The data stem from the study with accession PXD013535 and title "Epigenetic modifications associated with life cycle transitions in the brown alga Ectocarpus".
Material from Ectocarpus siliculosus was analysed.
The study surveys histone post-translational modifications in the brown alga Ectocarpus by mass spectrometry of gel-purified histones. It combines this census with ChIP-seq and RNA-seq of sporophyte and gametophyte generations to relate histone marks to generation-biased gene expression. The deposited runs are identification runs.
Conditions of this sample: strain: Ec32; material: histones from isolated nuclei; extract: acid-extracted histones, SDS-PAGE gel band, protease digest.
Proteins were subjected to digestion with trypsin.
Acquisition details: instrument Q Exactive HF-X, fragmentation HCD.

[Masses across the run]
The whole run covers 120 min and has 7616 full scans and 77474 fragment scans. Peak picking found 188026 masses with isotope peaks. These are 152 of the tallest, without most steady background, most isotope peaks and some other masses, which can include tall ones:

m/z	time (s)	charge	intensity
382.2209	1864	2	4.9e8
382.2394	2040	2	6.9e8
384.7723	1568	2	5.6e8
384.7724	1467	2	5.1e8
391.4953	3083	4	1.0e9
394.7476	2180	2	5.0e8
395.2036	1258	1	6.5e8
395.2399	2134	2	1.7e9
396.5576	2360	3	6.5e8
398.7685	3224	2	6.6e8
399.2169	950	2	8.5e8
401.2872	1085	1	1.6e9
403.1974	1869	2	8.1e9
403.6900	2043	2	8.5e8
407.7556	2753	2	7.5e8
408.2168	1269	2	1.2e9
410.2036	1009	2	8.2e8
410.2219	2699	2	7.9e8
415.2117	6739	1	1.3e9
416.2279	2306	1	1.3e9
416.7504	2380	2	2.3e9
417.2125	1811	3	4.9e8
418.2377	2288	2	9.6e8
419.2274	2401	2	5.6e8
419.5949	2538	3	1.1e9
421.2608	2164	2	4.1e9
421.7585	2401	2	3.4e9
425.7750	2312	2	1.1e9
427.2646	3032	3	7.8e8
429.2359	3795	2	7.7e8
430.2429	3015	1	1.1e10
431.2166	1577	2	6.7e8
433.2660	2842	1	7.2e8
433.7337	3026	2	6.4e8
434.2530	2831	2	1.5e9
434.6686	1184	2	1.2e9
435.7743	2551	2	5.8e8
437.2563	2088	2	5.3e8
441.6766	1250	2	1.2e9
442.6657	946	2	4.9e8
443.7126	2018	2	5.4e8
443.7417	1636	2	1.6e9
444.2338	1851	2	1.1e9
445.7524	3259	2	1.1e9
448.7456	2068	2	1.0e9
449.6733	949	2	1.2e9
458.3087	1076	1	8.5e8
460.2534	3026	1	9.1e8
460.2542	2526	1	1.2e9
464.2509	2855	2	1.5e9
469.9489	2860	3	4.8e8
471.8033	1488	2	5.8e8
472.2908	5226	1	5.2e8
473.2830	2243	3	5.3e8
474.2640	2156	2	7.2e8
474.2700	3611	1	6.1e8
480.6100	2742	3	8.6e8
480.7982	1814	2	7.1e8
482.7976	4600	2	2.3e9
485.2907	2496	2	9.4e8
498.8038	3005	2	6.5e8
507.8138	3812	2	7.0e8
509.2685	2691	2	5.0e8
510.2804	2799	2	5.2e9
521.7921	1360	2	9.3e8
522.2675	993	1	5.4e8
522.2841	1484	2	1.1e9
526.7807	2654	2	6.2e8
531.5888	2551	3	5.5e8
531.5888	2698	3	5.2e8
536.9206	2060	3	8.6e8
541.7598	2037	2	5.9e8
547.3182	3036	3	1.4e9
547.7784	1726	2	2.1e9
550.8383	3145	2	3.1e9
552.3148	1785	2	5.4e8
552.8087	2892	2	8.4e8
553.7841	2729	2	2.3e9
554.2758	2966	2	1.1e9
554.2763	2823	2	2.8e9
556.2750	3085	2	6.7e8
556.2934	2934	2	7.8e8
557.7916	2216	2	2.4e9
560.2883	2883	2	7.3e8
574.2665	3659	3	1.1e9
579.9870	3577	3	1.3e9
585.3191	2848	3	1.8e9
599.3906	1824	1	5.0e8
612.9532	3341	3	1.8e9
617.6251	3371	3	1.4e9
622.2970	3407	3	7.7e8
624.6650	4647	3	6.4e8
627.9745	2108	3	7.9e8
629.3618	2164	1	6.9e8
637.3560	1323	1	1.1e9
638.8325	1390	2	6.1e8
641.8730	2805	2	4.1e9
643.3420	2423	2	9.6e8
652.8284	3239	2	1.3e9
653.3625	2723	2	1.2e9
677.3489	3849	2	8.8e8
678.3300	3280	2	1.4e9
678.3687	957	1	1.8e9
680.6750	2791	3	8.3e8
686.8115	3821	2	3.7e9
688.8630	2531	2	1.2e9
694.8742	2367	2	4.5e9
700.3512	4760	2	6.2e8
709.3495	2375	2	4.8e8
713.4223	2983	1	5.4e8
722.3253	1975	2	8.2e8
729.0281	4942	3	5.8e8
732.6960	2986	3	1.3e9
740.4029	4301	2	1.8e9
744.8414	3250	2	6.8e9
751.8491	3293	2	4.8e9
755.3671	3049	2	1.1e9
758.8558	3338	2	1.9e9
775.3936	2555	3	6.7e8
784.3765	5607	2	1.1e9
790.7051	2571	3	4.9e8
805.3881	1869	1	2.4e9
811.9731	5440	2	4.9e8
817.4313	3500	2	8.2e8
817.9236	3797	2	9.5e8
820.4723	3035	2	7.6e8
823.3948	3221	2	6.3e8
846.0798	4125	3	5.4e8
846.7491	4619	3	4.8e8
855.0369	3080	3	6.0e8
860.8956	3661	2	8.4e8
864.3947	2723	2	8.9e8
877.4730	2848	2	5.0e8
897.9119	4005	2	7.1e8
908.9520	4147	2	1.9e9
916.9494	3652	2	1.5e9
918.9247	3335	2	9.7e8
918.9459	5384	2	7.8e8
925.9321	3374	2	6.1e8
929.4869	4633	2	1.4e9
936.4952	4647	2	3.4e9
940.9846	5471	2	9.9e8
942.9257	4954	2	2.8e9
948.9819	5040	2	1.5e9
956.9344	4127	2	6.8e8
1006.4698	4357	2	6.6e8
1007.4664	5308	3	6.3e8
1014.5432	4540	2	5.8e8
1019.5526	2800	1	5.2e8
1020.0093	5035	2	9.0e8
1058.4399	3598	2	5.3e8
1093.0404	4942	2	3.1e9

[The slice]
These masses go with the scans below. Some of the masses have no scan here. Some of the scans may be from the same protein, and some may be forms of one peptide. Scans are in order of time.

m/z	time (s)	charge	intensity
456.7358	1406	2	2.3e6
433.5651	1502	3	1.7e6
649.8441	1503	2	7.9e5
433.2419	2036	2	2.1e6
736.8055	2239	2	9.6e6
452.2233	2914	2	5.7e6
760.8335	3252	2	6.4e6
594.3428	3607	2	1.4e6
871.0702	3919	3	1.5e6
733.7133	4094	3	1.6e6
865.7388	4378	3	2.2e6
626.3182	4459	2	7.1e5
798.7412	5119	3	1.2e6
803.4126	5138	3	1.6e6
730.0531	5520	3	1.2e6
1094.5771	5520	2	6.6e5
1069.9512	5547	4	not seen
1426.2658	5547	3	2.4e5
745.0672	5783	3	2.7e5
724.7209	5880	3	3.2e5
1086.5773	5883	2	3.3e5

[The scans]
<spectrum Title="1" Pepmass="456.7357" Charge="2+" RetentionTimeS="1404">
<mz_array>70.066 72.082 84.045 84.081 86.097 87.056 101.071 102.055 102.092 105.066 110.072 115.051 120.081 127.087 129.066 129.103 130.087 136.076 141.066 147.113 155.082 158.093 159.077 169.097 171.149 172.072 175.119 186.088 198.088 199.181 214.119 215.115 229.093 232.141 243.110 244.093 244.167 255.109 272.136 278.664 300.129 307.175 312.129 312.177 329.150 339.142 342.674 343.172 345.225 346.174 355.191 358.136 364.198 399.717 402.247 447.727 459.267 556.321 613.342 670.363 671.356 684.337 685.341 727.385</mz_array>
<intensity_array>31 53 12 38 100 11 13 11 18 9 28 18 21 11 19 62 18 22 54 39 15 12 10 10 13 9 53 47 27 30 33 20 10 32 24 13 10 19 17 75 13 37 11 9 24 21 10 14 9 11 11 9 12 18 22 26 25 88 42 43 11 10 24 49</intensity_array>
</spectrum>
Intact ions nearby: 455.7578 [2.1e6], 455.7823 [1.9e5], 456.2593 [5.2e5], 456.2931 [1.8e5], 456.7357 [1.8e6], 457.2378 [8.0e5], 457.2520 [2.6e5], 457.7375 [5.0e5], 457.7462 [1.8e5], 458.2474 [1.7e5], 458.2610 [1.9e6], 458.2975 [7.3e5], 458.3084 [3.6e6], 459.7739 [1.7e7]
Call: GGAGGGPGGIGR
Reliability: 99%
Alternative assignments: nothing close
From: M-AAA protease subunit, Afg3/Yta10-like protein (Afg3-like, D7FYY6)
Fragment annotation: 175.119 -> y1+ +R, 232.141 -> y2+ +G, 345.225 -> y3+ +I, 402.247 -> y4+ +G, 459.267 -> y5+ +G, 556.321 -> y6+ +P, 278.664 -> y6++, 613.342 -> y7+ +G, 307.175 -> y7++, 670.363 -> y8+ +G, 727.385 -> y9+ +G, 364.198 -> y9++, 399.717 -> y10++ +A, 115.051 -> b2+ +GG, 186.088 -> b3+ +A, 243.110 -> b4+ +G, 300.129 -> b5+ +G, 215.115 -> y2-NH3+, 339.142 -> b6-H2O+, 87.056 -> a2+, 158.093 -> a3+, 272.136 -> a5+, 447.727 -> prec-H2O++, 101.071 -> internal-GA-CO, 127.087 -> internal-GP-CO, 129.066 -> internal-GA, 155.082 -> internal-GP, 172.072 -> internal-GGG, 70.066 -> immonium P, 86.097 -> immonium L/I

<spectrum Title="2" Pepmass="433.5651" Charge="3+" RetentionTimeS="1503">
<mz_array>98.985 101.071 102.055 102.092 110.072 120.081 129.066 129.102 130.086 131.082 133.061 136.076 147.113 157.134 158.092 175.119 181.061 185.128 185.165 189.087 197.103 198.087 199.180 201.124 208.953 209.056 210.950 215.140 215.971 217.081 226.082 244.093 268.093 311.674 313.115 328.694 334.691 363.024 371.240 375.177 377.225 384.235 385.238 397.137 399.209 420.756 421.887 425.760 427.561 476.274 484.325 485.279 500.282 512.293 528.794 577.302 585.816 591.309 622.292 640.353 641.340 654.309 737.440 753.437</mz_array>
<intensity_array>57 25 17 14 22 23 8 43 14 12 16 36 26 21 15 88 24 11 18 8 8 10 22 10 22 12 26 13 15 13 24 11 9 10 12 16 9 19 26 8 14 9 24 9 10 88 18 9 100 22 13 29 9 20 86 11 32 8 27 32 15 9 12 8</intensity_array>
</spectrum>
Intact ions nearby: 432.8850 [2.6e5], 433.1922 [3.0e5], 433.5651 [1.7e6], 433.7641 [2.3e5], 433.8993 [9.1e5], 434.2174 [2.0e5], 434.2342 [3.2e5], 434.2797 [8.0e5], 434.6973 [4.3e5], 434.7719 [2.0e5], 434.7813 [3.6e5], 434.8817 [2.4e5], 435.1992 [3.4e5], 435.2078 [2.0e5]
Call: QNSEALREPVR
Reliability: 99%
Alternative assignments: nothing close
From: Uncharacterized protein (Esi_0346_0014, D7FYK3)
Fragment annotation: 175.119 -> y1+ +R, 371.240 -> y3+ +PV, 500.282 -> y4+ +E, 328.694 -> y5++ +R, 385.238 -> y6++ +L, 420.756 -> y7++ +A, 485.279 -> y8++ +E, 528.794 -> y9++ +S, 585.816 -> y10++ +N, 158.092 -> y1-NH3+, 476.274 -> y8-H2O++, 577.302 -> y10-NH3++, 226.082 -> b2-NH3+, 313.115 -> b3-NH3+, 101.071 -> a1+, 427.561 -> prec-H2O+++, 157.134 -> internal-AL-CO, 185.128 -> internal-AL, 189.087 -> internal-SE-CO, 217.081 -> internal-SE, 102.055 -> immonium E

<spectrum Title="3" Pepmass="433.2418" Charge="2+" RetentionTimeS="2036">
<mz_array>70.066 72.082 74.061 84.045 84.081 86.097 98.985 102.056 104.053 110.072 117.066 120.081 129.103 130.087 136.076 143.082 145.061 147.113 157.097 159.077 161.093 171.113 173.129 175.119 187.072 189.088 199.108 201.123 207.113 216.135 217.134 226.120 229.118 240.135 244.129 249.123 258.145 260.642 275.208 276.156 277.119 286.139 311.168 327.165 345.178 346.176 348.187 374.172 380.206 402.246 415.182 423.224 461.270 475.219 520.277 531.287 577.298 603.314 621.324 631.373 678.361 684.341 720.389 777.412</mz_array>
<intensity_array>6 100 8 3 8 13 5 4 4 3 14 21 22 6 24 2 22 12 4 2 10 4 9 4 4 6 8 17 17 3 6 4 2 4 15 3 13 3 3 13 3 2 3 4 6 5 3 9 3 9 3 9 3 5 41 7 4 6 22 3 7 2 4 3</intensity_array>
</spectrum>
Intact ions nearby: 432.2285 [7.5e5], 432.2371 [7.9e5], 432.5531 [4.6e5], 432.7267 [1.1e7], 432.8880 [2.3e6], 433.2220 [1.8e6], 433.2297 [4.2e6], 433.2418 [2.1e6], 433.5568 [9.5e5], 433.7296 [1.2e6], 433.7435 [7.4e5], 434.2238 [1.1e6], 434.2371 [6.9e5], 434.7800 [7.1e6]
Call: no reliable match
Part of the spectrum fits: SGVTPFEK, 2+, precursor 432.73. Ions: 145.061 -> b2+, 147.113 -> y1+, 244.129 -> b3+, 276.156 -> y2+, 345.178 -> b4+, 423.224 -> y3+, 520.277 -> y4+, 621.324 -> y5+, 720.389 -> y6+, 777.412 -> y7+

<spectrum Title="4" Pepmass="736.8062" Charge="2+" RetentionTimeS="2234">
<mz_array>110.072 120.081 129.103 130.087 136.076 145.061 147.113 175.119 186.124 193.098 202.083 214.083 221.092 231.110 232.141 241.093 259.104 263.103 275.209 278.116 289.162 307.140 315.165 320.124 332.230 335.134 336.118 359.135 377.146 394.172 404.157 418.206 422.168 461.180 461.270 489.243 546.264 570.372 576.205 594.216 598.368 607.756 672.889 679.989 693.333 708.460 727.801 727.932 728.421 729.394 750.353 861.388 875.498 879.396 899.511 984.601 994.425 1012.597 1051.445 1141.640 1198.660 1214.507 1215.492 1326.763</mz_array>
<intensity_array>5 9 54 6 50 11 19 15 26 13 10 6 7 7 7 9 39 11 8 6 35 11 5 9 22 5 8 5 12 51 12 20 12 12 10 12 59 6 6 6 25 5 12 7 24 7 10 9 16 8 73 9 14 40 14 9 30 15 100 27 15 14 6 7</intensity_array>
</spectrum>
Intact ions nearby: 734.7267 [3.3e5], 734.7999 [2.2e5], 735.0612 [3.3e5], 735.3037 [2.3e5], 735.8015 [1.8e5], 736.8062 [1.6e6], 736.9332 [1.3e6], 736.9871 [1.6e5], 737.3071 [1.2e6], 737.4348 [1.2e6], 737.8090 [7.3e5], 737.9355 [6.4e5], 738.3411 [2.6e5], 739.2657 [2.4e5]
Call: SGGGYGDEGFGAEGGR
Reliability: 99%
Alternative assignments: nothing close
From: 30S ribosomal protein S1 (Esi_0038_0064, D8LLY2)
Fragment annotation: 175.119 -> y1+ +R, 232.141 -> y2+ +G, 289.162 -> y3+ +G, 418.206 -> y4+ +E, 489.243 -> y5+ +A, 546.264 -> y6+ +G, 693.333 -> y7+ +F, 750.353 -> y8+ +G, 879.396 -> y9+ +E, 994.425 -> y10+ +D, 1051.445 -> y11+ +G, 1214.507 -> y12+ +Y, 607.756 -> y12++, 145.061 -> b2+ +SG, 202.083 -> b3+ +G, 259.104 -> b4+ +G, 422.168 -> b5+ +Y, 594.216 -> b7+ +GD, 861.388 -> y9-H2O+, 241.093 -> b4-H2O+, 404.157 -> b5-H2O+, 461.180 -> b6-H2O+, 576.205 -> b7-H2O+, 231.110 -> a4+, 394.172 -> a5+, 727.801 -> prec-H2O++, 193.098 -> internal-GY-CO, 221.092 -> internal-GY, 278.116 -> internal-GGY, 335.134 -> internal-GGGY, 336.118 -> internal-YGD, 120.081 -> immonium F, 136.076 -> immonium Y
Apparently also in the isolation window: RLQTVPGFIEGKK, 2+, precursor 736.93. Ions: 147.113 -> y1+, 275.209 -> y2+, 332.230 -> y3+, 461.270 -> y4+, 598.368 -> b5+, 875.498 -> y8+, 899.511 -> b8+, 1012.597 -> b9+, 1141.640 -> b10+, 1198.660 -> b11+, 1326.763 -> b12+

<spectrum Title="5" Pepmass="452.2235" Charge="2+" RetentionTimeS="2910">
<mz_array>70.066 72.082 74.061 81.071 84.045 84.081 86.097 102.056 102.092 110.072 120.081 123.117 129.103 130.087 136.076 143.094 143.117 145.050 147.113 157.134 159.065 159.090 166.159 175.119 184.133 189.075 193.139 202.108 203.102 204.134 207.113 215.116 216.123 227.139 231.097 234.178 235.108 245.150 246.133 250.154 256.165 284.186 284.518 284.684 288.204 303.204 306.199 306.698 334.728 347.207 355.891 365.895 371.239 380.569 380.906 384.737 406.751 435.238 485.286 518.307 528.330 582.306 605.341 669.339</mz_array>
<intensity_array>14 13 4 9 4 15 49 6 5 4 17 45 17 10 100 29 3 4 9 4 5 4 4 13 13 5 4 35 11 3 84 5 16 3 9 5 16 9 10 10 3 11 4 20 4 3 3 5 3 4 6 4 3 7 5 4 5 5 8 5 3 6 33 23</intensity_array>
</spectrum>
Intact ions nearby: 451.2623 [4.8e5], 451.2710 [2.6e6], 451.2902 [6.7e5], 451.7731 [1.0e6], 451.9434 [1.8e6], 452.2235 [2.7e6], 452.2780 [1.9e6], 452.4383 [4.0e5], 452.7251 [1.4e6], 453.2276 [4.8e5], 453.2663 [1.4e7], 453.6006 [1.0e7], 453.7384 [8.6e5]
Call: AYSFM[+15.9949]LR
Reliability: 99%
Alternative assignments: nothing close
From: Uncharacterized protein (Esi_0346_0014, D7FYK3)
Fragment annotation: 175.119 -> y1+ +R, 288.204 -> y2+ +L, 435.238 -> y3+ +M[+15.9949], 582.306 -> y4+ +F, 669.339 -> y5+ +S, 235.108 -> b2+ +AY, 371.239 -> y3-CH4SO+, 518.307 -> y4-CH4SO+, 605.341 -> y5-CH4SO+, 207.113 -> a2+, 86.097 -> immonium L/I, 120.081 -> immonium F, 136.076 -> immonium Y

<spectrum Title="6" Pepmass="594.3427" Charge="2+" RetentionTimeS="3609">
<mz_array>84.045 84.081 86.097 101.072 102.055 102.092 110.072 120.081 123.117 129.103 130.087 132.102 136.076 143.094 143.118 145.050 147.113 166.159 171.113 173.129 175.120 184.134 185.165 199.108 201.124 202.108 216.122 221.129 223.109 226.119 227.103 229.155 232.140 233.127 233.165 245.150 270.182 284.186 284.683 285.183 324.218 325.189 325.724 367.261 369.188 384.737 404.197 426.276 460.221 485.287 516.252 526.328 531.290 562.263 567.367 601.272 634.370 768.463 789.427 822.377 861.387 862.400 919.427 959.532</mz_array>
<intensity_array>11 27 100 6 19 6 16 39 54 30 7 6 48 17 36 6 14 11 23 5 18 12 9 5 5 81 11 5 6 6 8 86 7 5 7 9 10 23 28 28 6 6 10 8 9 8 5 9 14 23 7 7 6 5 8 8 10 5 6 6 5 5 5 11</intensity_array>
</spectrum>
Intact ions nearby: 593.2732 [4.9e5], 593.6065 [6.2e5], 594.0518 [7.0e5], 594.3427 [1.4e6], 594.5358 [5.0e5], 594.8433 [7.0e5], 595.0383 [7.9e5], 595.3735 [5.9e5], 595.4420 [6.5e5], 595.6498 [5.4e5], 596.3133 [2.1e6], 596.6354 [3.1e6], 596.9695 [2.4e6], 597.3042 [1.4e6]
Call: GIVLNHPVEPL
Reliability: 95%
Alternative assignments: nothing close
From: Uncharacterized protein (Esi_0346_0014, D7FYK3)
Fragment annotation: 132.102 -> y1+ +L, 229.155 -> y2+ +P, 171.113 -> b2+ +GI, 270.182 -> b3+ +V, 634.370 -> b6+ +LNH, 959.532 -> b9+ +PVE, 143.118 -> a2+, 84.045 -> immonium E-H2O, 86.097 -> immonium L/I, 102.055 -> immonium E, 110.072 -> immonium H

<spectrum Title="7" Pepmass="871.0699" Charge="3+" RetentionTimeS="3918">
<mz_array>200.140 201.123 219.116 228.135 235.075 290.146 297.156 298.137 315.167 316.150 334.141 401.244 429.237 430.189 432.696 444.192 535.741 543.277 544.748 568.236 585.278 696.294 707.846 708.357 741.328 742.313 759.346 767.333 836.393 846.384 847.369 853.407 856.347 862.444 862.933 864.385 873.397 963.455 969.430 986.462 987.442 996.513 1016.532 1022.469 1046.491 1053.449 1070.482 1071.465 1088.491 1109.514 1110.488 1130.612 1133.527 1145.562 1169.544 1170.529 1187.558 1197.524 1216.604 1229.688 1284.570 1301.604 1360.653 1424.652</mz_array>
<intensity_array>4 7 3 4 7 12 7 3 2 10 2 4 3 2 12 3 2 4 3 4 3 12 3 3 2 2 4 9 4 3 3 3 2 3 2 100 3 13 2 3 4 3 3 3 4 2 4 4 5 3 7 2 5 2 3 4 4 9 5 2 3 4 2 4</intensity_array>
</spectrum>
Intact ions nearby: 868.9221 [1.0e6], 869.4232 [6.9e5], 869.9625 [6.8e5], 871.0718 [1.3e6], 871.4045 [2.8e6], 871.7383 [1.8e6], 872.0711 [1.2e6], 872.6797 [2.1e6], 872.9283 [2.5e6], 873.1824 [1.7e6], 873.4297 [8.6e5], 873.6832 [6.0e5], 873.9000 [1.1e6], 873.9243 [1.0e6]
Call: ISDINTDNNTVNLSM[+15.9949]VPAGAYDDR
Reliability: 99%
Alternative assignments: nothing close
From: 30S ribosomal protein S1 (Esi_0038_0064, D8LLY2)
Fragment annotation: 290.146 -> y2+ +DR, 568.236 -> y4+ +YD, 696.294 -> y6+ +GA, 767.333 -> y7+ +A, 864.385 -> y8+ +P, 432.696 -> y8++, 963.455 -> y9+ +V, 1110.488 -> y10+ +M[+15.9949], 1197.524 -> y11+ +S, 1424.652 -> y13+ +NL, 201.123 -> b2+ +IS, 316.150 -> b3+ +D, 429.237 -> b4+ +I, 543.277 -> b5+ +N, 759.346 -> b7+ +TD, 873.397 -> b8+ +N, 987.442 -> b9+ +N, 1088.491 -> b10+ +T, 1187.558 -> b11+ +V, 1301.604 -> b12+ +N, 846.384 -> y8-H2O+, 847.369 -> y8-NH3+, 1046.491 -> y10-CH4SO+, 1133.527 -> y11-CH4SO+, 1360.653 -> y13-CH4SO+, 298.137 -> b3-H2O+, 969.430 -> b9-H2O+, 1070.482 -> b10-H2O+, 1071.465 -> b10-NH3+, 1169.544 -> b11-H2O+, 1170.529 -> b11-NH3+, 1284.570 -> b12-NH3+, 200.140 -> internal-IN-CO, 228.135 -> internal-IN, 235.075 -> internal-SM[+15.9949], 297.156 -> internal-PAGA, 315.167 -> internal-NTV, 334.141 -> internal-SM[+15.9949]V

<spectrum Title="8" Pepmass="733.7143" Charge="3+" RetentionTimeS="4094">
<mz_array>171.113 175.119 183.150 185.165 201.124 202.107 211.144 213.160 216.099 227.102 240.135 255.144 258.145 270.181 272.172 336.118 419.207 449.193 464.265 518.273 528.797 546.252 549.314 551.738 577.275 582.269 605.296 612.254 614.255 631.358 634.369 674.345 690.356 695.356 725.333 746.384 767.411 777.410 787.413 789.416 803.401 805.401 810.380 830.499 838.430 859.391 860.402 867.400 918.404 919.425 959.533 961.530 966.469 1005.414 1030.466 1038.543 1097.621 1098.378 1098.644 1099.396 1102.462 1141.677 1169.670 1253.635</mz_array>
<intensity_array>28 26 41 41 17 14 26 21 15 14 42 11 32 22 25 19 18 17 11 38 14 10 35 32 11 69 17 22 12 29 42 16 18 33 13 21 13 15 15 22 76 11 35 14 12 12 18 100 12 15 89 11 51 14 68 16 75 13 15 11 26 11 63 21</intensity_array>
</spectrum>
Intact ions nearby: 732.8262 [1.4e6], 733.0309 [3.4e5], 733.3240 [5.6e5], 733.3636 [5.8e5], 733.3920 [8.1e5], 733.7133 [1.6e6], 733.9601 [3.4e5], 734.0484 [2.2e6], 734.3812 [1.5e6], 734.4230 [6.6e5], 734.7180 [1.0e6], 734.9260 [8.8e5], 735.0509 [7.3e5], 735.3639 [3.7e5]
Compared with scan 6, this peptide measures about 1011.45 Da heavier. The peaks in common include that scan's b2+, b3+, b6+ and b9+.
Call: GIVLNHPVEPLYGDIYM[+15.9949]PR
Reliability: 99%
Alternative assignments: nothing close
From: Uncharacterized protein (Esi_0346_0014, D7FYK3)
Fragment annotation: 175.119 -> y1+ +R, 272.172 -> y2+ +P, 419.207 -> y3+ +M[+15.9949], 582.269 -> y4+ +Y, 695.356 -> y5+ +I, 810.380 -> y6+ +D, 867.400 -> y7+ +G, 1030.466 -> y8+ +Y, 171.113 -> b2+ +GI, 270.181 -> b3+ +V, 634.369 -> b6+ +LNH, 959.533 -> b9+ +PVE, 528.797 -> b10++ +P, 1169.670 -> b11+ +L, 255.144 -> y2-NH3+, 518.273 -> y4-CH4SO+, 631.358 -> y5-CH4SO+, 746.384 -> y6-CH4SO+, 803.401 -> y7-CH4SO+, 966.469 -> y8-CH4SO+, 1141.677 -> a11+, 336.118 -> internal-YGD, 464.265 -> internal-VLNH, 546.252 -> internal-PLYGD

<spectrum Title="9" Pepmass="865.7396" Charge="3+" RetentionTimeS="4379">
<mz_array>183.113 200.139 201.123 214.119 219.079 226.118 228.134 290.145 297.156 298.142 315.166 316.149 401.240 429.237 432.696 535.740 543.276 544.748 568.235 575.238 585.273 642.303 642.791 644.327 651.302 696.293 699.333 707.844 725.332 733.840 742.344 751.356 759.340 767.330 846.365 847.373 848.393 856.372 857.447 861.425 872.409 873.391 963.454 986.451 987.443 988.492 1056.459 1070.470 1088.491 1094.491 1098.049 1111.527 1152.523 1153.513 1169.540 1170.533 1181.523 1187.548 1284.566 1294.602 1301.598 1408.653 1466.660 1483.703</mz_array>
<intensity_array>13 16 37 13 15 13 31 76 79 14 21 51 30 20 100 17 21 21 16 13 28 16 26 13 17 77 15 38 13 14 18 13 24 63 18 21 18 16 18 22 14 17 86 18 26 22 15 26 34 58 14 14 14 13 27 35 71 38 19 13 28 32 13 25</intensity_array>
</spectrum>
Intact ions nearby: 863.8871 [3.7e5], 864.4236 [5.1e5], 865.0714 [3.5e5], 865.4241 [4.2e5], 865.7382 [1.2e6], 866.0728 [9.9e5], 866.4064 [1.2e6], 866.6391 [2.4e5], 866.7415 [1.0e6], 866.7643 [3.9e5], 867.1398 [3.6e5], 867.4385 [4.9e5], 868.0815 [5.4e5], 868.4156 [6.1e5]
Against scan 7, this peptide measures about 15.99 Da lighter. Shared peaks include scan 7's b11+, b12+, y2+, y4+, y6+, y7+, y8++ and y9+. Moved by the same mass: scan 7's y10+ to 1094.491, y11+ to 1181.523, y13+ to 1408.653.
Call: ISDINTDNNTVNLSMVPAGAYDDR
Reliability: 99%
Alternative assignments: nothing close
From: 30S ribosomal protein S1 (Esi_0038_0064, D8LLY2)
Fragment annotation: 290.145 -> y2+ +DR, 568.235 -> y4+ +YD, 696.293 -> y6+ +GA, 767.330 -> y7+ +A, 432.696 -> y8++ +P, 963.454 -> y9+ +V, 1094.491 -> y10+ +M, 1181.523 -> y11+ +S, 1294.602 -> y12+ +L, 1408.653 -> y13+ +N, 201.123 -> b2+ +IS, 316.149 -> b3+ +D, 429.237 -> b4+ +I, 543.276 -> b5+ +N, 644.327 -> b6+ +T, 759.340 -> b7+ +D, 873.391 -> b8+ +N, 987.443 -> b9+ +N, 1088.491 -> b10+ +T, 1187.548 -> b11+ +V, 1301.598 -> b12+ +N, 846.365 -> y8-H2O+, 183.113 -> b2-H2O+, 298.142 -> b3-H2O+, 856.372 -> b8-NH3+, 1070.470 -> b10-H2O+, 1169.540 -> b11-H2O+, 1170.533 -> b11-NH3+, 1284.566 -> b12-NH3+, 1483.703 -> b14-H2O+, 401.240 -> a4+, 200.139 -> internal-IN-CO, 214.119 -> internal-VN, 219.079 -> internal-SM, 226.118 -> internal-PAG, 228.134 -> internal-IN, 297.156 -> internal-PAGA, 315.166 -> internal-NTV

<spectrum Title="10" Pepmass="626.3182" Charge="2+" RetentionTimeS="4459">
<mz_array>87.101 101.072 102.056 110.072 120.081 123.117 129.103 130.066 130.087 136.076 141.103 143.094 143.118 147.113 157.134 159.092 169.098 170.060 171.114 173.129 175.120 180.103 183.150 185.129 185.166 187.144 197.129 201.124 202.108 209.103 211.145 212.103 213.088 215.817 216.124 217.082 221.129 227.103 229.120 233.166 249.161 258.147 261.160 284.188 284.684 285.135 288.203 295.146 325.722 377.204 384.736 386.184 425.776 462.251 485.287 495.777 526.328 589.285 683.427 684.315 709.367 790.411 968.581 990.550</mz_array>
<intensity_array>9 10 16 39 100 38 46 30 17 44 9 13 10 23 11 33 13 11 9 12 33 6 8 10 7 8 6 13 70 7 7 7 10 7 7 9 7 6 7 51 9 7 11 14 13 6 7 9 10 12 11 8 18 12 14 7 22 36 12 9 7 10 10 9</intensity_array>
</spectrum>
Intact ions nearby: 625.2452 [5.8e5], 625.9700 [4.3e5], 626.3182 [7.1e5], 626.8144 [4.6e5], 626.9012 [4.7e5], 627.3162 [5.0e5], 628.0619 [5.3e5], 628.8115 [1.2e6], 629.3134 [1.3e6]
Call: no reliable match

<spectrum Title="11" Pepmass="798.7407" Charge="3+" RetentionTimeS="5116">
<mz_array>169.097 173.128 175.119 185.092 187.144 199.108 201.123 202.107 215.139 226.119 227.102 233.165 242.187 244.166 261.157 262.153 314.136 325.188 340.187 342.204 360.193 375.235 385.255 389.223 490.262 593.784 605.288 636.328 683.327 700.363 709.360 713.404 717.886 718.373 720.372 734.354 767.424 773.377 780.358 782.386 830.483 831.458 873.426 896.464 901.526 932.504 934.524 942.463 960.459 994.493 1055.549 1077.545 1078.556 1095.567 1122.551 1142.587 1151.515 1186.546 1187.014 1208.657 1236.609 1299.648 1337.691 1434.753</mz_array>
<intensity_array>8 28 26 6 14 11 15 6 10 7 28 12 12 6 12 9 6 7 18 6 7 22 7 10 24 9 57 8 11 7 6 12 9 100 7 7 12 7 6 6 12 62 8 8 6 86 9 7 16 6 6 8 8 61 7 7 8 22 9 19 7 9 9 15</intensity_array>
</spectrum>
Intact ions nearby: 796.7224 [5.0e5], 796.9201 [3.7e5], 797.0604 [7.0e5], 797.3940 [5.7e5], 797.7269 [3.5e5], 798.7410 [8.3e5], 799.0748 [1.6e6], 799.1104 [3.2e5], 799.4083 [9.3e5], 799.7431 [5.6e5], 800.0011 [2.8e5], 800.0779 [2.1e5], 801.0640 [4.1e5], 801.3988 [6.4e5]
Call: LKM[+15.9949]PAGVC[+57.0215]SPELYTLLDDLSR
Reliability: 99%
Alternative assignments: nothing close
From: Uncharacterized protein (Esi_0346_0014, D7FYK3)
Fragment annotation: 175.119 -> y1+ +R, 262.153 -> y2+ +S, 375.235 -> y3+ +L, 490.262 -> y4+ +D, 605.288 -> y5+ +D, 718.373 -> y6+ +L, 831.458 -> y7+ +L, 932.504 -> y8+ +T, 1095.567 -> y9+ +Y, 1208.657 -> y10+ +L, 1337.691 -> y11+ +E, 1434.753 -> y12+ +P, 717.886 -> y12++, 242.187 -> b2+ +LK, 389.223 -> b3+ +M[+15.9949], 713.404 -> b7+, 873.426 -> b8+ +C[+57.0215], 960.459 -> b9+ +S, 1186.546 -> b11+ +PE, 593.784 -> b11++, 1299.648 -> b12+ +L, 782.386 -> b14++ +YT, 700.363 -> y6-H2O+, 1077.545 -> y9-H2O+, 1078.556 -> y9-NH3+, 709.360 -> y12-NH3++, 994.493 -> y18-H2O++, 896.464 -> b9-CH4SO+, 942.463 -> b9-H2O+, 773.377 -> b14-H2O++, 169.097 -> internal-PA, 173.128 -> internal-LS-CO, 185.092 -> internal-SP, 187.144 -> internal-TL-CO, 199.108 -> internal-PE-CO, 201.123 -> internal-LS, 215.139 -> internal-TL, 226.119 -> internal-PAG, 227.102 -> internal-PE, 314.136 -> internal-SPE, 325.188 -> internal-PAGV, 340.187 -> internal-PEL, 342.204 -> internal-LLD

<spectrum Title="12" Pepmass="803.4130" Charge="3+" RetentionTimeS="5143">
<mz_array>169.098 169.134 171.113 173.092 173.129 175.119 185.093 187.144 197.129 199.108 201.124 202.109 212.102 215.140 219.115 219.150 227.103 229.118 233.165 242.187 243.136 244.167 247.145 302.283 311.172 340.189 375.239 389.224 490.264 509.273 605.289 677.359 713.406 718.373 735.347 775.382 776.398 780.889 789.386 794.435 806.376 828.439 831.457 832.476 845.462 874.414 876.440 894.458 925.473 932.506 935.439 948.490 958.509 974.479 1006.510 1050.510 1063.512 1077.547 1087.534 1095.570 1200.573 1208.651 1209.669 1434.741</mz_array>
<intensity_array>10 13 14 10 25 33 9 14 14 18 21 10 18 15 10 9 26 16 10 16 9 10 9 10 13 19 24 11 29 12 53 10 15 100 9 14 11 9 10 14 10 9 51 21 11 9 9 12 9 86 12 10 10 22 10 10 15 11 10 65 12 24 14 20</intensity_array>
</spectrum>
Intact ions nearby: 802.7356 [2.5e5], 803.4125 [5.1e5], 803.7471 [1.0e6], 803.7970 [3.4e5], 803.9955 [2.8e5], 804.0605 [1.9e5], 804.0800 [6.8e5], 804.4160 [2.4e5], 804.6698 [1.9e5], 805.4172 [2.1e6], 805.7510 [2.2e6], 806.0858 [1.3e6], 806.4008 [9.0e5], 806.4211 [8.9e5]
Compared with scan 11, the neutral mass is about 14.02 Da heavier. The peaks in common include that scan's y4+, y5+, y6+, y7+, y8+, y9+, y10+ and y12+. Shifted by that mass, divided by the ion's charge: that scan's b9+ to 974.479, b11+ to 1200.573, b14++ to 789.386.
Call: LKM[+15.9949]PAGVC[+71.0371]SPELYTLLDDLSR
Reliability: 70%
Alternative assignments: something else (confidence 30%)
From: Uncharacterized protein (Esi_0346_0014, D7FYK3), if the peptide is right
Fragment annotation: 175.119 -> y1+ +R, 375.239 -> y3+ +LS, 490.264 -> y4+ +D, 605.289 -> y5+ +D, 718.373 -> y6+ +L, 831.457 -> y7+ +L, 932.506 -> y8+ +T, 1095.570 -> y9+ +Y, 1208.651 -> y10+ +L, 1434.741 -> y12+ +PE, 242.187 -> b2+ +LK, 389.224 -> b3+ +M[+15.9949], 713.406 -> b7+, 974.479 -> b9+ +C[+71.0371]S, 1200.573 -> b11+ +PE, 789.386 -> b14++ +LYT, 1077.547 -> y9-H2O+, 780.889 -> b14-NH3++, 169.098 -> internal-PA, 173.129 -> internal-LS-CO, 185.093 -> internal-SP, 187.144 -> internal-TL-CO, 197.129 -> internal-TL-H2O, 199.108 -> internal-PE-CO, 201.124 -> internal-LS, 215.140 -> internal-TL, 227.103 -> internal-PE, 229.118 -> internal-LD, 243.136 -> internal-EL, 340.189 -> internal-PEL

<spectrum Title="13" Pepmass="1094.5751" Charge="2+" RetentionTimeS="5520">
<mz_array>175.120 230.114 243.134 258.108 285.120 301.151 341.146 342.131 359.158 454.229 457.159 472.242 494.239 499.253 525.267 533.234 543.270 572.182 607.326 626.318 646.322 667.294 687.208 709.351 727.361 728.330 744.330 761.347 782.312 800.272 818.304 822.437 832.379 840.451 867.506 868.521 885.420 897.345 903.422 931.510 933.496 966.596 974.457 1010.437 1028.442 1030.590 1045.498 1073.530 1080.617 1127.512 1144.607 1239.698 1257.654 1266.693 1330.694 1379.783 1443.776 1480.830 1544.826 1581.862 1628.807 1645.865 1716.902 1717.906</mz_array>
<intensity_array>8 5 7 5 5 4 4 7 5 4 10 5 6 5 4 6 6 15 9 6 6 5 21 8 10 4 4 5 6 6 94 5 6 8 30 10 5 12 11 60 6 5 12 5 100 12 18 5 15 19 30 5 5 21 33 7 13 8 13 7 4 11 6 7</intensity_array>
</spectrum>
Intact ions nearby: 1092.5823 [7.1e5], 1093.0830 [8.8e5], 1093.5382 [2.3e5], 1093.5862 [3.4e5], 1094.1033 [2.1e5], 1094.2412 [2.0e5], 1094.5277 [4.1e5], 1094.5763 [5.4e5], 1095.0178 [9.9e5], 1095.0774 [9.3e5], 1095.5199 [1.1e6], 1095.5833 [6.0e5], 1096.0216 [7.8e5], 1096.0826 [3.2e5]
Call: LESAAATTLWNVPNILTM[+15.9949]AR
Reliability: 99%
Alternative assignments: nothing close
From: CDP-diacylglycerol--glycerol-3-phosphate 3-phosphatidyltransferase (Esi_0119_0077, D7FID2)
Fragment annotation: 175.120 -> y1+ +R, 494.239 -> y4+ +TM[+15.9949]A, 607.326 -> y5+ +L, 931.510 -> y8+ +PNI, 1030.590 -> y9+ +V, 1144.607 -> y10+ +N, 1330.694 -> y11+ +W, 1443.776 -> y12+ +L, 1544.826 -> y13+ +T, 1645.865 -> y14+ +T, 1716.902 -> y15+ +A, 243.134 -> b2+ +LE, 472.242 -> b5+ +SAA, 543.270 -> b6+ +A, 1257.654 -> b12+, 867.506 -> y8-CH4SO+, 1080.617 -> y10-CH4SO+, 1266.693 -> y11-CH4SO+, 1379.783 -> y12-CH4SO+, 1480.830 -> y13-CH4SO+, 454.229 -> b5-H2O+, 525.267 -> b6-H2O+, 626.318 -> b7-H2O+, 727.361 -> b8-H2O+, 840.451 -> b9-H2O+, 230.114 -> internal-SAA, 301.151 -> internal-SAAA, 359.158 -> internal-ESAA, 1717.906 -> y15+ isotope

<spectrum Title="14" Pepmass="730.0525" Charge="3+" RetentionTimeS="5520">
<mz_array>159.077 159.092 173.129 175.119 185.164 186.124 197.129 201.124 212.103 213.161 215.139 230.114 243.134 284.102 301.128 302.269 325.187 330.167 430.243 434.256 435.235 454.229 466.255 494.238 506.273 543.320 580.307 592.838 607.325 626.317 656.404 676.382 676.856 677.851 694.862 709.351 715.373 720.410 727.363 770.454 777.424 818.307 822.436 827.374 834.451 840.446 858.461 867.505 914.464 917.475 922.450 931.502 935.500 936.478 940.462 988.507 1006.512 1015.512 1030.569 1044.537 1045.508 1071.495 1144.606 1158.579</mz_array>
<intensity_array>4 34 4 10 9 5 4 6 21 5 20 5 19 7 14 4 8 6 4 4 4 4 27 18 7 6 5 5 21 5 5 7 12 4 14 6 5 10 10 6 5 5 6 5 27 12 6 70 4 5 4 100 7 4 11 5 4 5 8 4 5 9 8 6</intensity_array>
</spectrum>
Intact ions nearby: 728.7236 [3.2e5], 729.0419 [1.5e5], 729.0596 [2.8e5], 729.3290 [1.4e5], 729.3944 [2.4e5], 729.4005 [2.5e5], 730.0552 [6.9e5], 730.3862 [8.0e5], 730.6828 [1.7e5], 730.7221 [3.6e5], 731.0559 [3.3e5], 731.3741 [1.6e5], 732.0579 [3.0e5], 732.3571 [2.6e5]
The same neutral mass as scan 13, in a different charge state and at about the same time. Recurring here: scan 13's b2+, y1+, y4+, y5+, y8+, y9+ and y10+.
Call: LESAAATTLWNVPNILTM[+15.9949]AR
Reliability: 99%
Alternative assignments: nothing close
From: CDP-diacylglycerol--glycerol-3-phosphate 3-phosphatidyltransferase (Esi_0119_0077, D7FID2)
Fragment annotation: 175.119 -> y1+ +R, 494.238 -> y4+ +TM[+15.9949]A, 607.325 -> y5+ +L, 720.410 -> y6+ +I, 834.451 -> y7+ +N, 931.502 -> y8+ +P, 466.255 -> y8++, 1030.569 -> y9+ +V, 1144.606 -> y10+ +N, 243.134 -> b2+ +LE, 330.167 -> b3+ +S, 858.461 -> b9+, 1044.537 -> b10+ +W, 1158.579 -> b11+ +N, 430.243 -> y4-CH4SO+, 770.454 -> y7-CH4SO+, 867.505 -> y8-CH4SO+, 434.256 -> y8-CH4SO++, 454.229 -> b5-H2O+, 626.317 -> b7-H2O+, 727.363 -> b8-H2O+, 840.446 -> b9-H2O+, 215.139 -> a2+, 159.077 -> internal-SA, 197.129 -> internal-VP, 212.103 -> internal-PN, 230.114 -> internal-SAA, 301.128 -> internal-WN, 325.187 -> internal-PNI, 159.092 -> immonium W

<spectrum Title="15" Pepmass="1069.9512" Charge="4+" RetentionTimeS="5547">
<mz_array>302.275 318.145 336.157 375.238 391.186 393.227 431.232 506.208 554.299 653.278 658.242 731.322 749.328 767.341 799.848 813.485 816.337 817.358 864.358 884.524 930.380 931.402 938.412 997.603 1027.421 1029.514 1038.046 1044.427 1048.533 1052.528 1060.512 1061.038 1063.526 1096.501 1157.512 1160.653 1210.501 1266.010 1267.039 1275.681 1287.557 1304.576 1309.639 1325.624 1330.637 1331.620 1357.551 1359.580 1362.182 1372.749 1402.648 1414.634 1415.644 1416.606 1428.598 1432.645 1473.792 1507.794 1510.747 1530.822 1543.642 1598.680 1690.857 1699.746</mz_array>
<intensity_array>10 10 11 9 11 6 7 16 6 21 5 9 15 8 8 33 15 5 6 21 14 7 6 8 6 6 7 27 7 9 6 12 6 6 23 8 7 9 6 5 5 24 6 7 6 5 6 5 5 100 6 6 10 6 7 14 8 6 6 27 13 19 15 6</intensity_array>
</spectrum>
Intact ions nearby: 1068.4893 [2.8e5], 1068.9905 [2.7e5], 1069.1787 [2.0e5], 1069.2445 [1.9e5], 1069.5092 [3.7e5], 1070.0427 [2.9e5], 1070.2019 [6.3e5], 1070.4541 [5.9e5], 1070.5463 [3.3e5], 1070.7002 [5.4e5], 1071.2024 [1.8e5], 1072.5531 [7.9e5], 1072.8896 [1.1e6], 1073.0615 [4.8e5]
Call: GGM[+15.9949]DSAAFGREDFADTTQGGEGGGGADWQQFLNNYFDDKE
Reliability: 90%
Alternative assignments: nothing close
From: 30S ribosomal protein S1 (Esi_0038_0064, D8LLY2)
Fragment annotation: 391.186 -> y3+ +DKE, 506.208 -> y4+ +D, 653.278 -> y5+ +F, 816.337 -> y6+ +Y, 930.380 -> y7+ +N, 1044.427 -> y8+ +N, 1157.512 -> y9+ +L, 1304.576 -> y10+ +F, 1432.645 -> y11+ +Q, 931.402 -> y14++ +DWQ, 1210.501 -> b12+, 1357.551 -> b13+ +F, 1428.598 -> b14+ +A, 1543.642 -> b15+ +D, 1266.010 -> b27++, 1287.557 -> y10-NH3+, 1414.634 -> y11-H2O+, 1416.606 -> y26-NH3++, 864.358 -> b17-H2O++, 1415.644 -> y11-H2O+ isotope
Apparently also in the isolation window: SFTLC[+57.0215]GTPDYLAPELVLSR, 2+, precursor 1070.04. Ions: 336.157 -> b3+, 375.238 -> y3+, 767.341 -> b7+, 813.485 -> y7+, 884.524 -> y8+, 997.603 -> y9+, 1372.749 -> y12+, 1473.792 -> y13+, 1530.822 -> y14+, 1690.857 -> y15+

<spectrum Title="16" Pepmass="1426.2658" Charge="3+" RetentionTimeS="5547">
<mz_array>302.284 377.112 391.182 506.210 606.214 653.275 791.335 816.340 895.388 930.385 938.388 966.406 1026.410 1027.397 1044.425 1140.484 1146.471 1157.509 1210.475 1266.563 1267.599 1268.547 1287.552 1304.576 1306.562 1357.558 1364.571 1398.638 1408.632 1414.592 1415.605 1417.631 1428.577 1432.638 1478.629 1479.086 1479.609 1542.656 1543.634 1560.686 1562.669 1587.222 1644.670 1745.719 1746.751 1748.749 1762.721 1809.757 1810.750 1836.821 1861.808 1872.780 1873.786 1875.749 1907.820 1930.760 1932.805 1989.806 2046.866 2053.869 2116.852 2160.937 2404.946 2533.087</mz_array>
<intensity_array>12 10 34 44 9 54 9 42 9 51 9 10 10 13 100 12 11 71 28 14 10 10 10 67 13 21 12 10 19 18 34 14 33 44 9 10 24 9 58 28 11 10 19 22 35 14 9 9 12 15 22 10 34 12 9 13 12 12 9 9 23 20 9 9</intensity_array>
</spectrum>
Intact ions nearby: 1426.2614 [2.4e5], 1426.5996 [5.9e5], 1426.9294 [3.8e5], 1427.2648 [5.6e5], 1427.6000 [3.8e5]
Same neutral mass as scan 15, at another charge and at about the same time. Shared peaks include that scan's y4+, y5+, y6+, y7+, y8+, y9+, y10+ and y11+.
Call: GGM[+15.9949]DSAAFGREDFADTTQGGEGGGGADWQQFLNNYFDDKE
Reliability: 99%
Alternative assignments: nothing close
From: 30S ribosomal protein S1 (Esi_0038_0064, D8LLY2)
Fragment annotation: 391.182 -> y3+ +DKE, 506.210 -> y4+ +D, 653.275 -> y5+ +F, 816.340 -> y6+ +Y, 930.385 -> y7+ +N, 1044.425 -> y8+ +N, 1157.509 -> y9+ +L, 1304.576 -> y10+ +F, 1432.638 -> y11+ +Q, 1560.686 -> y12+ +Q, 1746.751 -> y13+ +W, 1861.808 -> y14+ +D, 1932.805 -> y15+ +A, 2046.866 -> y17+ +GG, 2160.937 -> y19+ +GG, 1266.563 -> y23++, 1762.721 -> y32++, 377.112 -> b4+, 606.214 -> b7+ +SAA, 966.406 -> b10+ +FGR, 1210.475 -> b12+ +ED, 1357.558 -> b13+ +F, 1428.577 -> b14+ +A, 1543.634 -> b15+ +D, 1644.670 -> b16+ +T, 1745.719 -> b17+ +T, 1873.786 -> b18+ +Q, 1930.760 -> b19+ +G, 2116.852 -> b21+ +GE, 1026.410 -> y8-H2O+, 1027.397 -> y8-NH3+, 1140.484 -> y9-NH3+, 1287.552 -> y10-NH3+, 1415.605 -> y11-NH3+, 1542.656 -> y12-H2O+, 1479.609 -> b15-CH4SO+, 1809.757 -> b18-CH4SO+, 1810.750 -> b18-CH4SO+ isotope

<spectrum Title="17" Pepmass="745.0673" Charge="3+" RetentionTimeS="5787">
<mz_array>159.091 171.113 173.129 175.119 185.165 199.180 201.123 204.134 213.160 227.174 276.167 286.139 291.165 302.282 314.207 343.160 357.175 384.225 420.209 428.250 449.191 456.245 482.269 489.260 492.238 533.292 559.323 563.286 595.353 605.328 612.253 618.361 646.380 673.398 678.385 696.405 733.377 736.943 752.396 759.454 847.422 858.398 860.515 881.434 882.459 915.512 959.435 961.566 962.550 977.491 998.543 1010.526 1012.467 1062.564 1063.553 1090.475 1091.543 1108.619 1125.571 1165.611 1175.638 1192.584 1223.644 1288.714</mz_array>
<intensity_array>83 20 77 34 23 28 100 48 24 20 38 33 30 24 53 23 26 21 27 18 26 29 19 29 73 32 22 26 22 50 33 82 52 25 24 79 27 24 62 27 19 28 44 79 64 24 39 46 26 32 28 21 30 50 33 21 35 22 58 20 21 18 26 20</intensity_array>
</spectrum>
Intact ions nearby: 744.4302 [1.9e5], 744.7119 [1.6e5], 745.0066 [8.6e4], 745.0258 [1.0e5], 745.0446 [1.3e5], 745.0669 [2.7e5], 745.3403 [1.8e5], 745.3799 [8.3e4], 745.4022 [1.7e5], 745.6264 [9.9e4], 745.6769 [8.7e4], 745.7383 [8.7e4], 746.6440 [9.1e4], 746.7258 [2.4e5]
Call: RPVEITWQDFTTLLLESGK
Reliability: 99%
Alternative assignments: nothing close
From: M-AAA protease subunit, Afg3/Yta10-like protein (Afg3-like, D7FYY6)
Fragment annotation: 204.134 -> y2+ +GK, 291.165 -> y3+ +S, 420.209 -> y4+ +E, 533.292 -> y5+ +L, 646.380 -> y6+ +L, 759.454 -> y7+ +L, 860.515 -> y8+ +T, 961.566 -> y9+ +T, 1108.619 -> y10+ +F, 1223.644 -> y11+ +D, 482.269 -> b4+, 595.353 -> b5+ +I, 696.405 -> b6+ +T, 1010.526 -> b8+ +WQ, 1125.571 -> b9+ +D, 563.286 -> b9++, 678.385 -> b6-H2O+, 159.091 -> immonium W

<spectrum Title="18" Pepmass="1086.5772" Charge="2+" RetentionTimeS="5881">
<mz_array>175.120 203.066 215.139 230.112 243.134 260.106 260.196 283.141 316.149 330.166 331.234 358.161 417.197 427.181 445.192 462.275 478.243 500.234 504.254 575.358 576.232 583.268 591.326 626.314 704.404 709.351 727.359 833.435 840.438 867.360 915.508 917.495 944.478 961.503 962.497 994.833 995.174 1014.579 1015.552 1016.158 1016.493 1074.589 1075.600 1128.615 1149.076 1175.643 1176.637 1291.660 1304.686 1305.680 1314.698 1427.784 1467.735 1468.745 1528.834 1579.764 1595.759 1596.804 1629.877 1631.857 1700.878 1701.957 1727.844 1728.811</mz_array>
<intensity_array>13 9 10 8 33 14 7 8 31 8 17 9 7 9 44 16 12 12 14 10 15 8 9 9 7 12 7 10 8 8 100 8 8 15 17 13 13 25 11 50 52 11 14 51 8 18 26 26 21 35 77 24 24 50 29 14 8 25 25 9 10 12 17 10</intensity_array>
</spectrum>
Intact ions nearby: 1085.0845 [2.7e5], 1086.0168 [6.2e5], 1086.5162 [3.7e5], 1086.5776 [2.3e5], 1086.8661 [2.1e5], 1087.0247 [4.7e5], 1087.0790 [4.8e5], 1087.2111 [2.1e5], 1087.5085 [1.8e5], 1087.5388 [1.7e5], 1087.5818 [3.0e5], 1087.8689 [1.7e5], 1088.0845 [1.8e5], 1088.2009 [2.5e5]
Compared with scan 13, the neutral mass is about 16.00 Da lighter. Recurring here: that scan's b2+ and y1+. Moved by the same mass: scan 13's y4+ to 478.243, y5+ to 591.326, y8+ to 915.508, y9+ to 1014.579, y10+ to 1128.615.
Call: LESAAATTLWNVPNILTMAR
Reliability: 99%
Alternative assignments: nothing close
From: CDP-diacylglycerol--glycerol-3-phosphate 3-phosphatidyltransferase (Esi_0119_0077, D7FID2)
Fragment annotation: 175.120 -> y1+ +R, 478.243 -> y4+ +TMA, 591.326 -> y5+ +L, 704.404 -> y6+ +I, 915.508 -> y8+ +PN, 1014.579 -> y9+ +V, 1128.615 -> y10+ +N, 1314.698 -> y11+ +W, 1427.784 -> y12+ +L, 1528.834 -> y13+ +T, 1629.877 -> y14+ +T, 243.134 -> b2+ +LE, 330.166 -> b3+ +S, 1468.745 -> b14+, 626.314 -> b7-H2O+, 727.359 -> b8-H2O+, 840.438 -> b9-H2O+, 215.139 -> a2+, 230.112 -> internal-SAA
Apparently also in the isolation window: SDLEMQYETLQEELMALK, 2+, precursor 1086.02. Ions: 203.066 -> b2+, 260.196 -> y2+, 316.149 -> b3+, 331.234 -> y3+, 445.192 -> b4+, 462.275 -> y4+, 575.358 -> y5+, 576.232 -> b5+, 867.360 -> b7+, 961.503 -> y8+, 1074.589 -> y9+, 1467.735 -> y12+

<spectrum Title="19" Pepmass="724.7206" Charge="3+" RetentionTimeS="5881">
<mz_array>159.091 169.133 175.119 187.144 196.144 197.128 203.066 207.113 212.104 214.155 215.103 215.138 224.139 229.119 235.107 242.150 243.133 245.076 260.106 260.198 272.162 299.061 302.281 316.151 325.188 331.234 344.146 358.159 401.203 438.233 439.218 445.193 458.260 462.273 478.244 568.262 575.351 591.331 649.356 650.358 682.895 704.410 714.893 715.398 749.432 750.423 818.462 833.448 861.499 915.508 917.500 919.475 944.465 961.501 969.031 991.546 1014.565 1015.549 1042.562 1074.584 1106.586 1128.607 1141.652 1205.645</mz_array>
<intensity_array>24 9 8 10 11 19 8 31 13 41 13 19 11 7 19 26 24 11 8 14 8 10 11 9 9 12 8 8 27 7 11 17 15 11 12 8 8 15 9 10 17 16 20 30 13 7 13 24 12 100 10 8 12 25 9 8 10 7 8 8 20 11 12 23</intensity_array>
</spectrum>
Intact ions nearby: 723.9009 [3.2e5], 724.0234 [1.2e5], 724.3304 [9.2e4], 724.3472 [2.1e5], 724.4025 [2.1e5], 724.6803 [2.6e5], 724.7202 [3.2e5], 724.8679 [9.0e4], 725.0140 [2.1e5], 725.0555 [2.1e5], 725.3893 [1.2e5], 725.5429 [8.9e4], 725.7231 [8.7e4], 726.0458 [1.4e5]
Same neutral mass as scan 18, in a different charge state and at about the same time. Recurring here: that scan's b2+, y1+, y4+, y5+, y6+, y8+, y9+ and y10+.
Call: LESAAATTLWNVPNILTMAR
Reliability: 99%
Alternative assignments: nothing close
From: CDP-diacylglycerol--glycerol-3-phosphate 3-phosphatidyltransferase (Esi_0119_0077, D7FID2)
Fragment annotation: 175.119 -> y1+ +R, 478.244 -> y4+ +TMA, 591.331 -> y5+ +L, 704.410 -> y6+ +I, 818.462 -> y7+ +N, 915.508 -> y8+ +P, 458.260 -> y8++, 1014.565 -> y9+ +V, 1128.607 -> y10+ +N, 243.133 -> b2+ +LE, 401.203 -> b4+ +SA, 215.138 -> a2+, 325.188 -> internal-PNI, 159.091 -> immonium W
Apparently also in the isolation window: SDLEMQYETLQEELMALK, 3+, precursor 724.35. Ions: 203.066 -> b2+, 260.198 -> y2+, 316.151 -> b3+, 331.234 -> y3+, 445.193 -> b4+, 462.273 -> y4+, 833.448 -> y7+, 961.501 -> y8+, 1074.584 -> y9+

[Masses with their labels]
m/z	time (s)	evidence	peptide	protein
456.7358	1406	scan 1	GGAGGGPGGIGR	Afg3-like
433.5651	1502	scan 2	QNSEALREPVR	Uncharacterized protein (D7FYK3)
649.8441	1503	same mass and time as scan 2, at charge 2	QNSEALREPVR	Uncharacterized protein (D7FYK3)
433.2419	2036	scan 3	not assigned	-
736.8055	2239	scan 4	SGGGYGDEGFGAEGGR	30S ribosomal protein S1 (D8LLY2)
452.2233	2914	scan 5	AYSFM[+15.9949]LR	Uncharacterized protein (D7FYK3)
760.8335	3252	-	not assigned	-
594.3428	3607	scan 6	GIVLNHPVEPL	Uncharacterized protein (D7FYK3)
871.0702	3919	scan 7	ISDINTDNNTVNLSM[+15.9949]VPAGAYDDR	30S ribosomal protein S1 (D8LLY2)
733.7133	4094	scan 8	GIVLNHPVEPLYGDIYM[+15.9949]PR	Uncharacterized protein (D7FYK3)
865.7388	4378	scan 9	ISDINTDNNTVNLSMVPAGAYDDR	30S ribosomal protein S1 (D8LLY2)
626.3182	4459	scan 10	not assigned	-
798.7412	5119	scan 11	LKM[+15.9949]PAGVC[+57.0215]SPELYTLLDDLSR	Uncharacterized protein (D7FYK3)
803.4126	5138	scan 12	LKM[+15.9949]PAGVC[+71.0371]SPELYTLLDDLSR (uncertain)	Uncharacterized protein (D7FYK3), if the peptide is right
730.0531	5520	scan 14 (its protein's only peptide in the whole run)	LESAAATTLWNVPNILTM[+15.9949]AR	CDP-diacylglycerol--glycerol-3-phosphate 3-phosphatidyltransferase (D7FID2) (rests on one peptide)
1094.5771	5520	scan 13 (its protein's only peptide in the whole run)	LESAAATTLWNVPNILTM[+15.9949]AR	CDP-diacylglycerol--glycerol-3-phosphate 3-phosphatidyltransferase (D7FID2) (rests on one peptide)
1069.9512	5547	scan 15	GGM[+15.9949]DSAAFGREDFADTTQGGEGGGGADWQQFLNNYFDDKE	30S ribosomal protein S1 (D8LLY2)
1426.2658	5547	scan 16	GGM[+15.9949]DSAAFGREDFADTTQGGEGGGGADWQQFLNNYFDDKE	30S ribosomal protein S1 (D8LLY2)
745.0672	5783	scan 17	RPVEITWQDFTTLLLESGK	Afg3-like
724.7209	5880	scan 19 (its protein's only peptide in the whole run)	LESAAATTLWNVPNILTMAR	CDP-diacylglycerol--glycerol-3-phosphate 3-phosphatidyltransferase (D7FID2) (rests on one peptide)
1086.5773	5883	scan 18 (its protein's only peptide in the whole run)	LESAAATTLWNVPNILTMAR	CDP-diacylglycerol--glycerol-3-phosphate 3-phosphatidyltransferase (D7FID2) (rests on one peptide)

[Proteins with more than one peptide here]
- Scans 1 and 17: 2 peptides of M-AAA protease subunit, Afg3/Yta10-like protein (Afg3-like, D7FYY6). These scans cover residues 231-249 and 420-431 of its 931 residues.
- Scans 2, 5, 6, 8 and 11: 5 peptides of Uncharacterized protein (Esi_0346_0014, D7FYK3). These scans cover residues 20-30, 69-96 and 219-237 of its 328 residues. Scan 12 may belong here too.
- Scans 4, 7, 9, 15 and 16: 3 peptides of 30S ribosomal protein S1 (Esi_0038_0064, D8LLY2). These scans cover residues 661-700 and 710-749 of its 749 residues.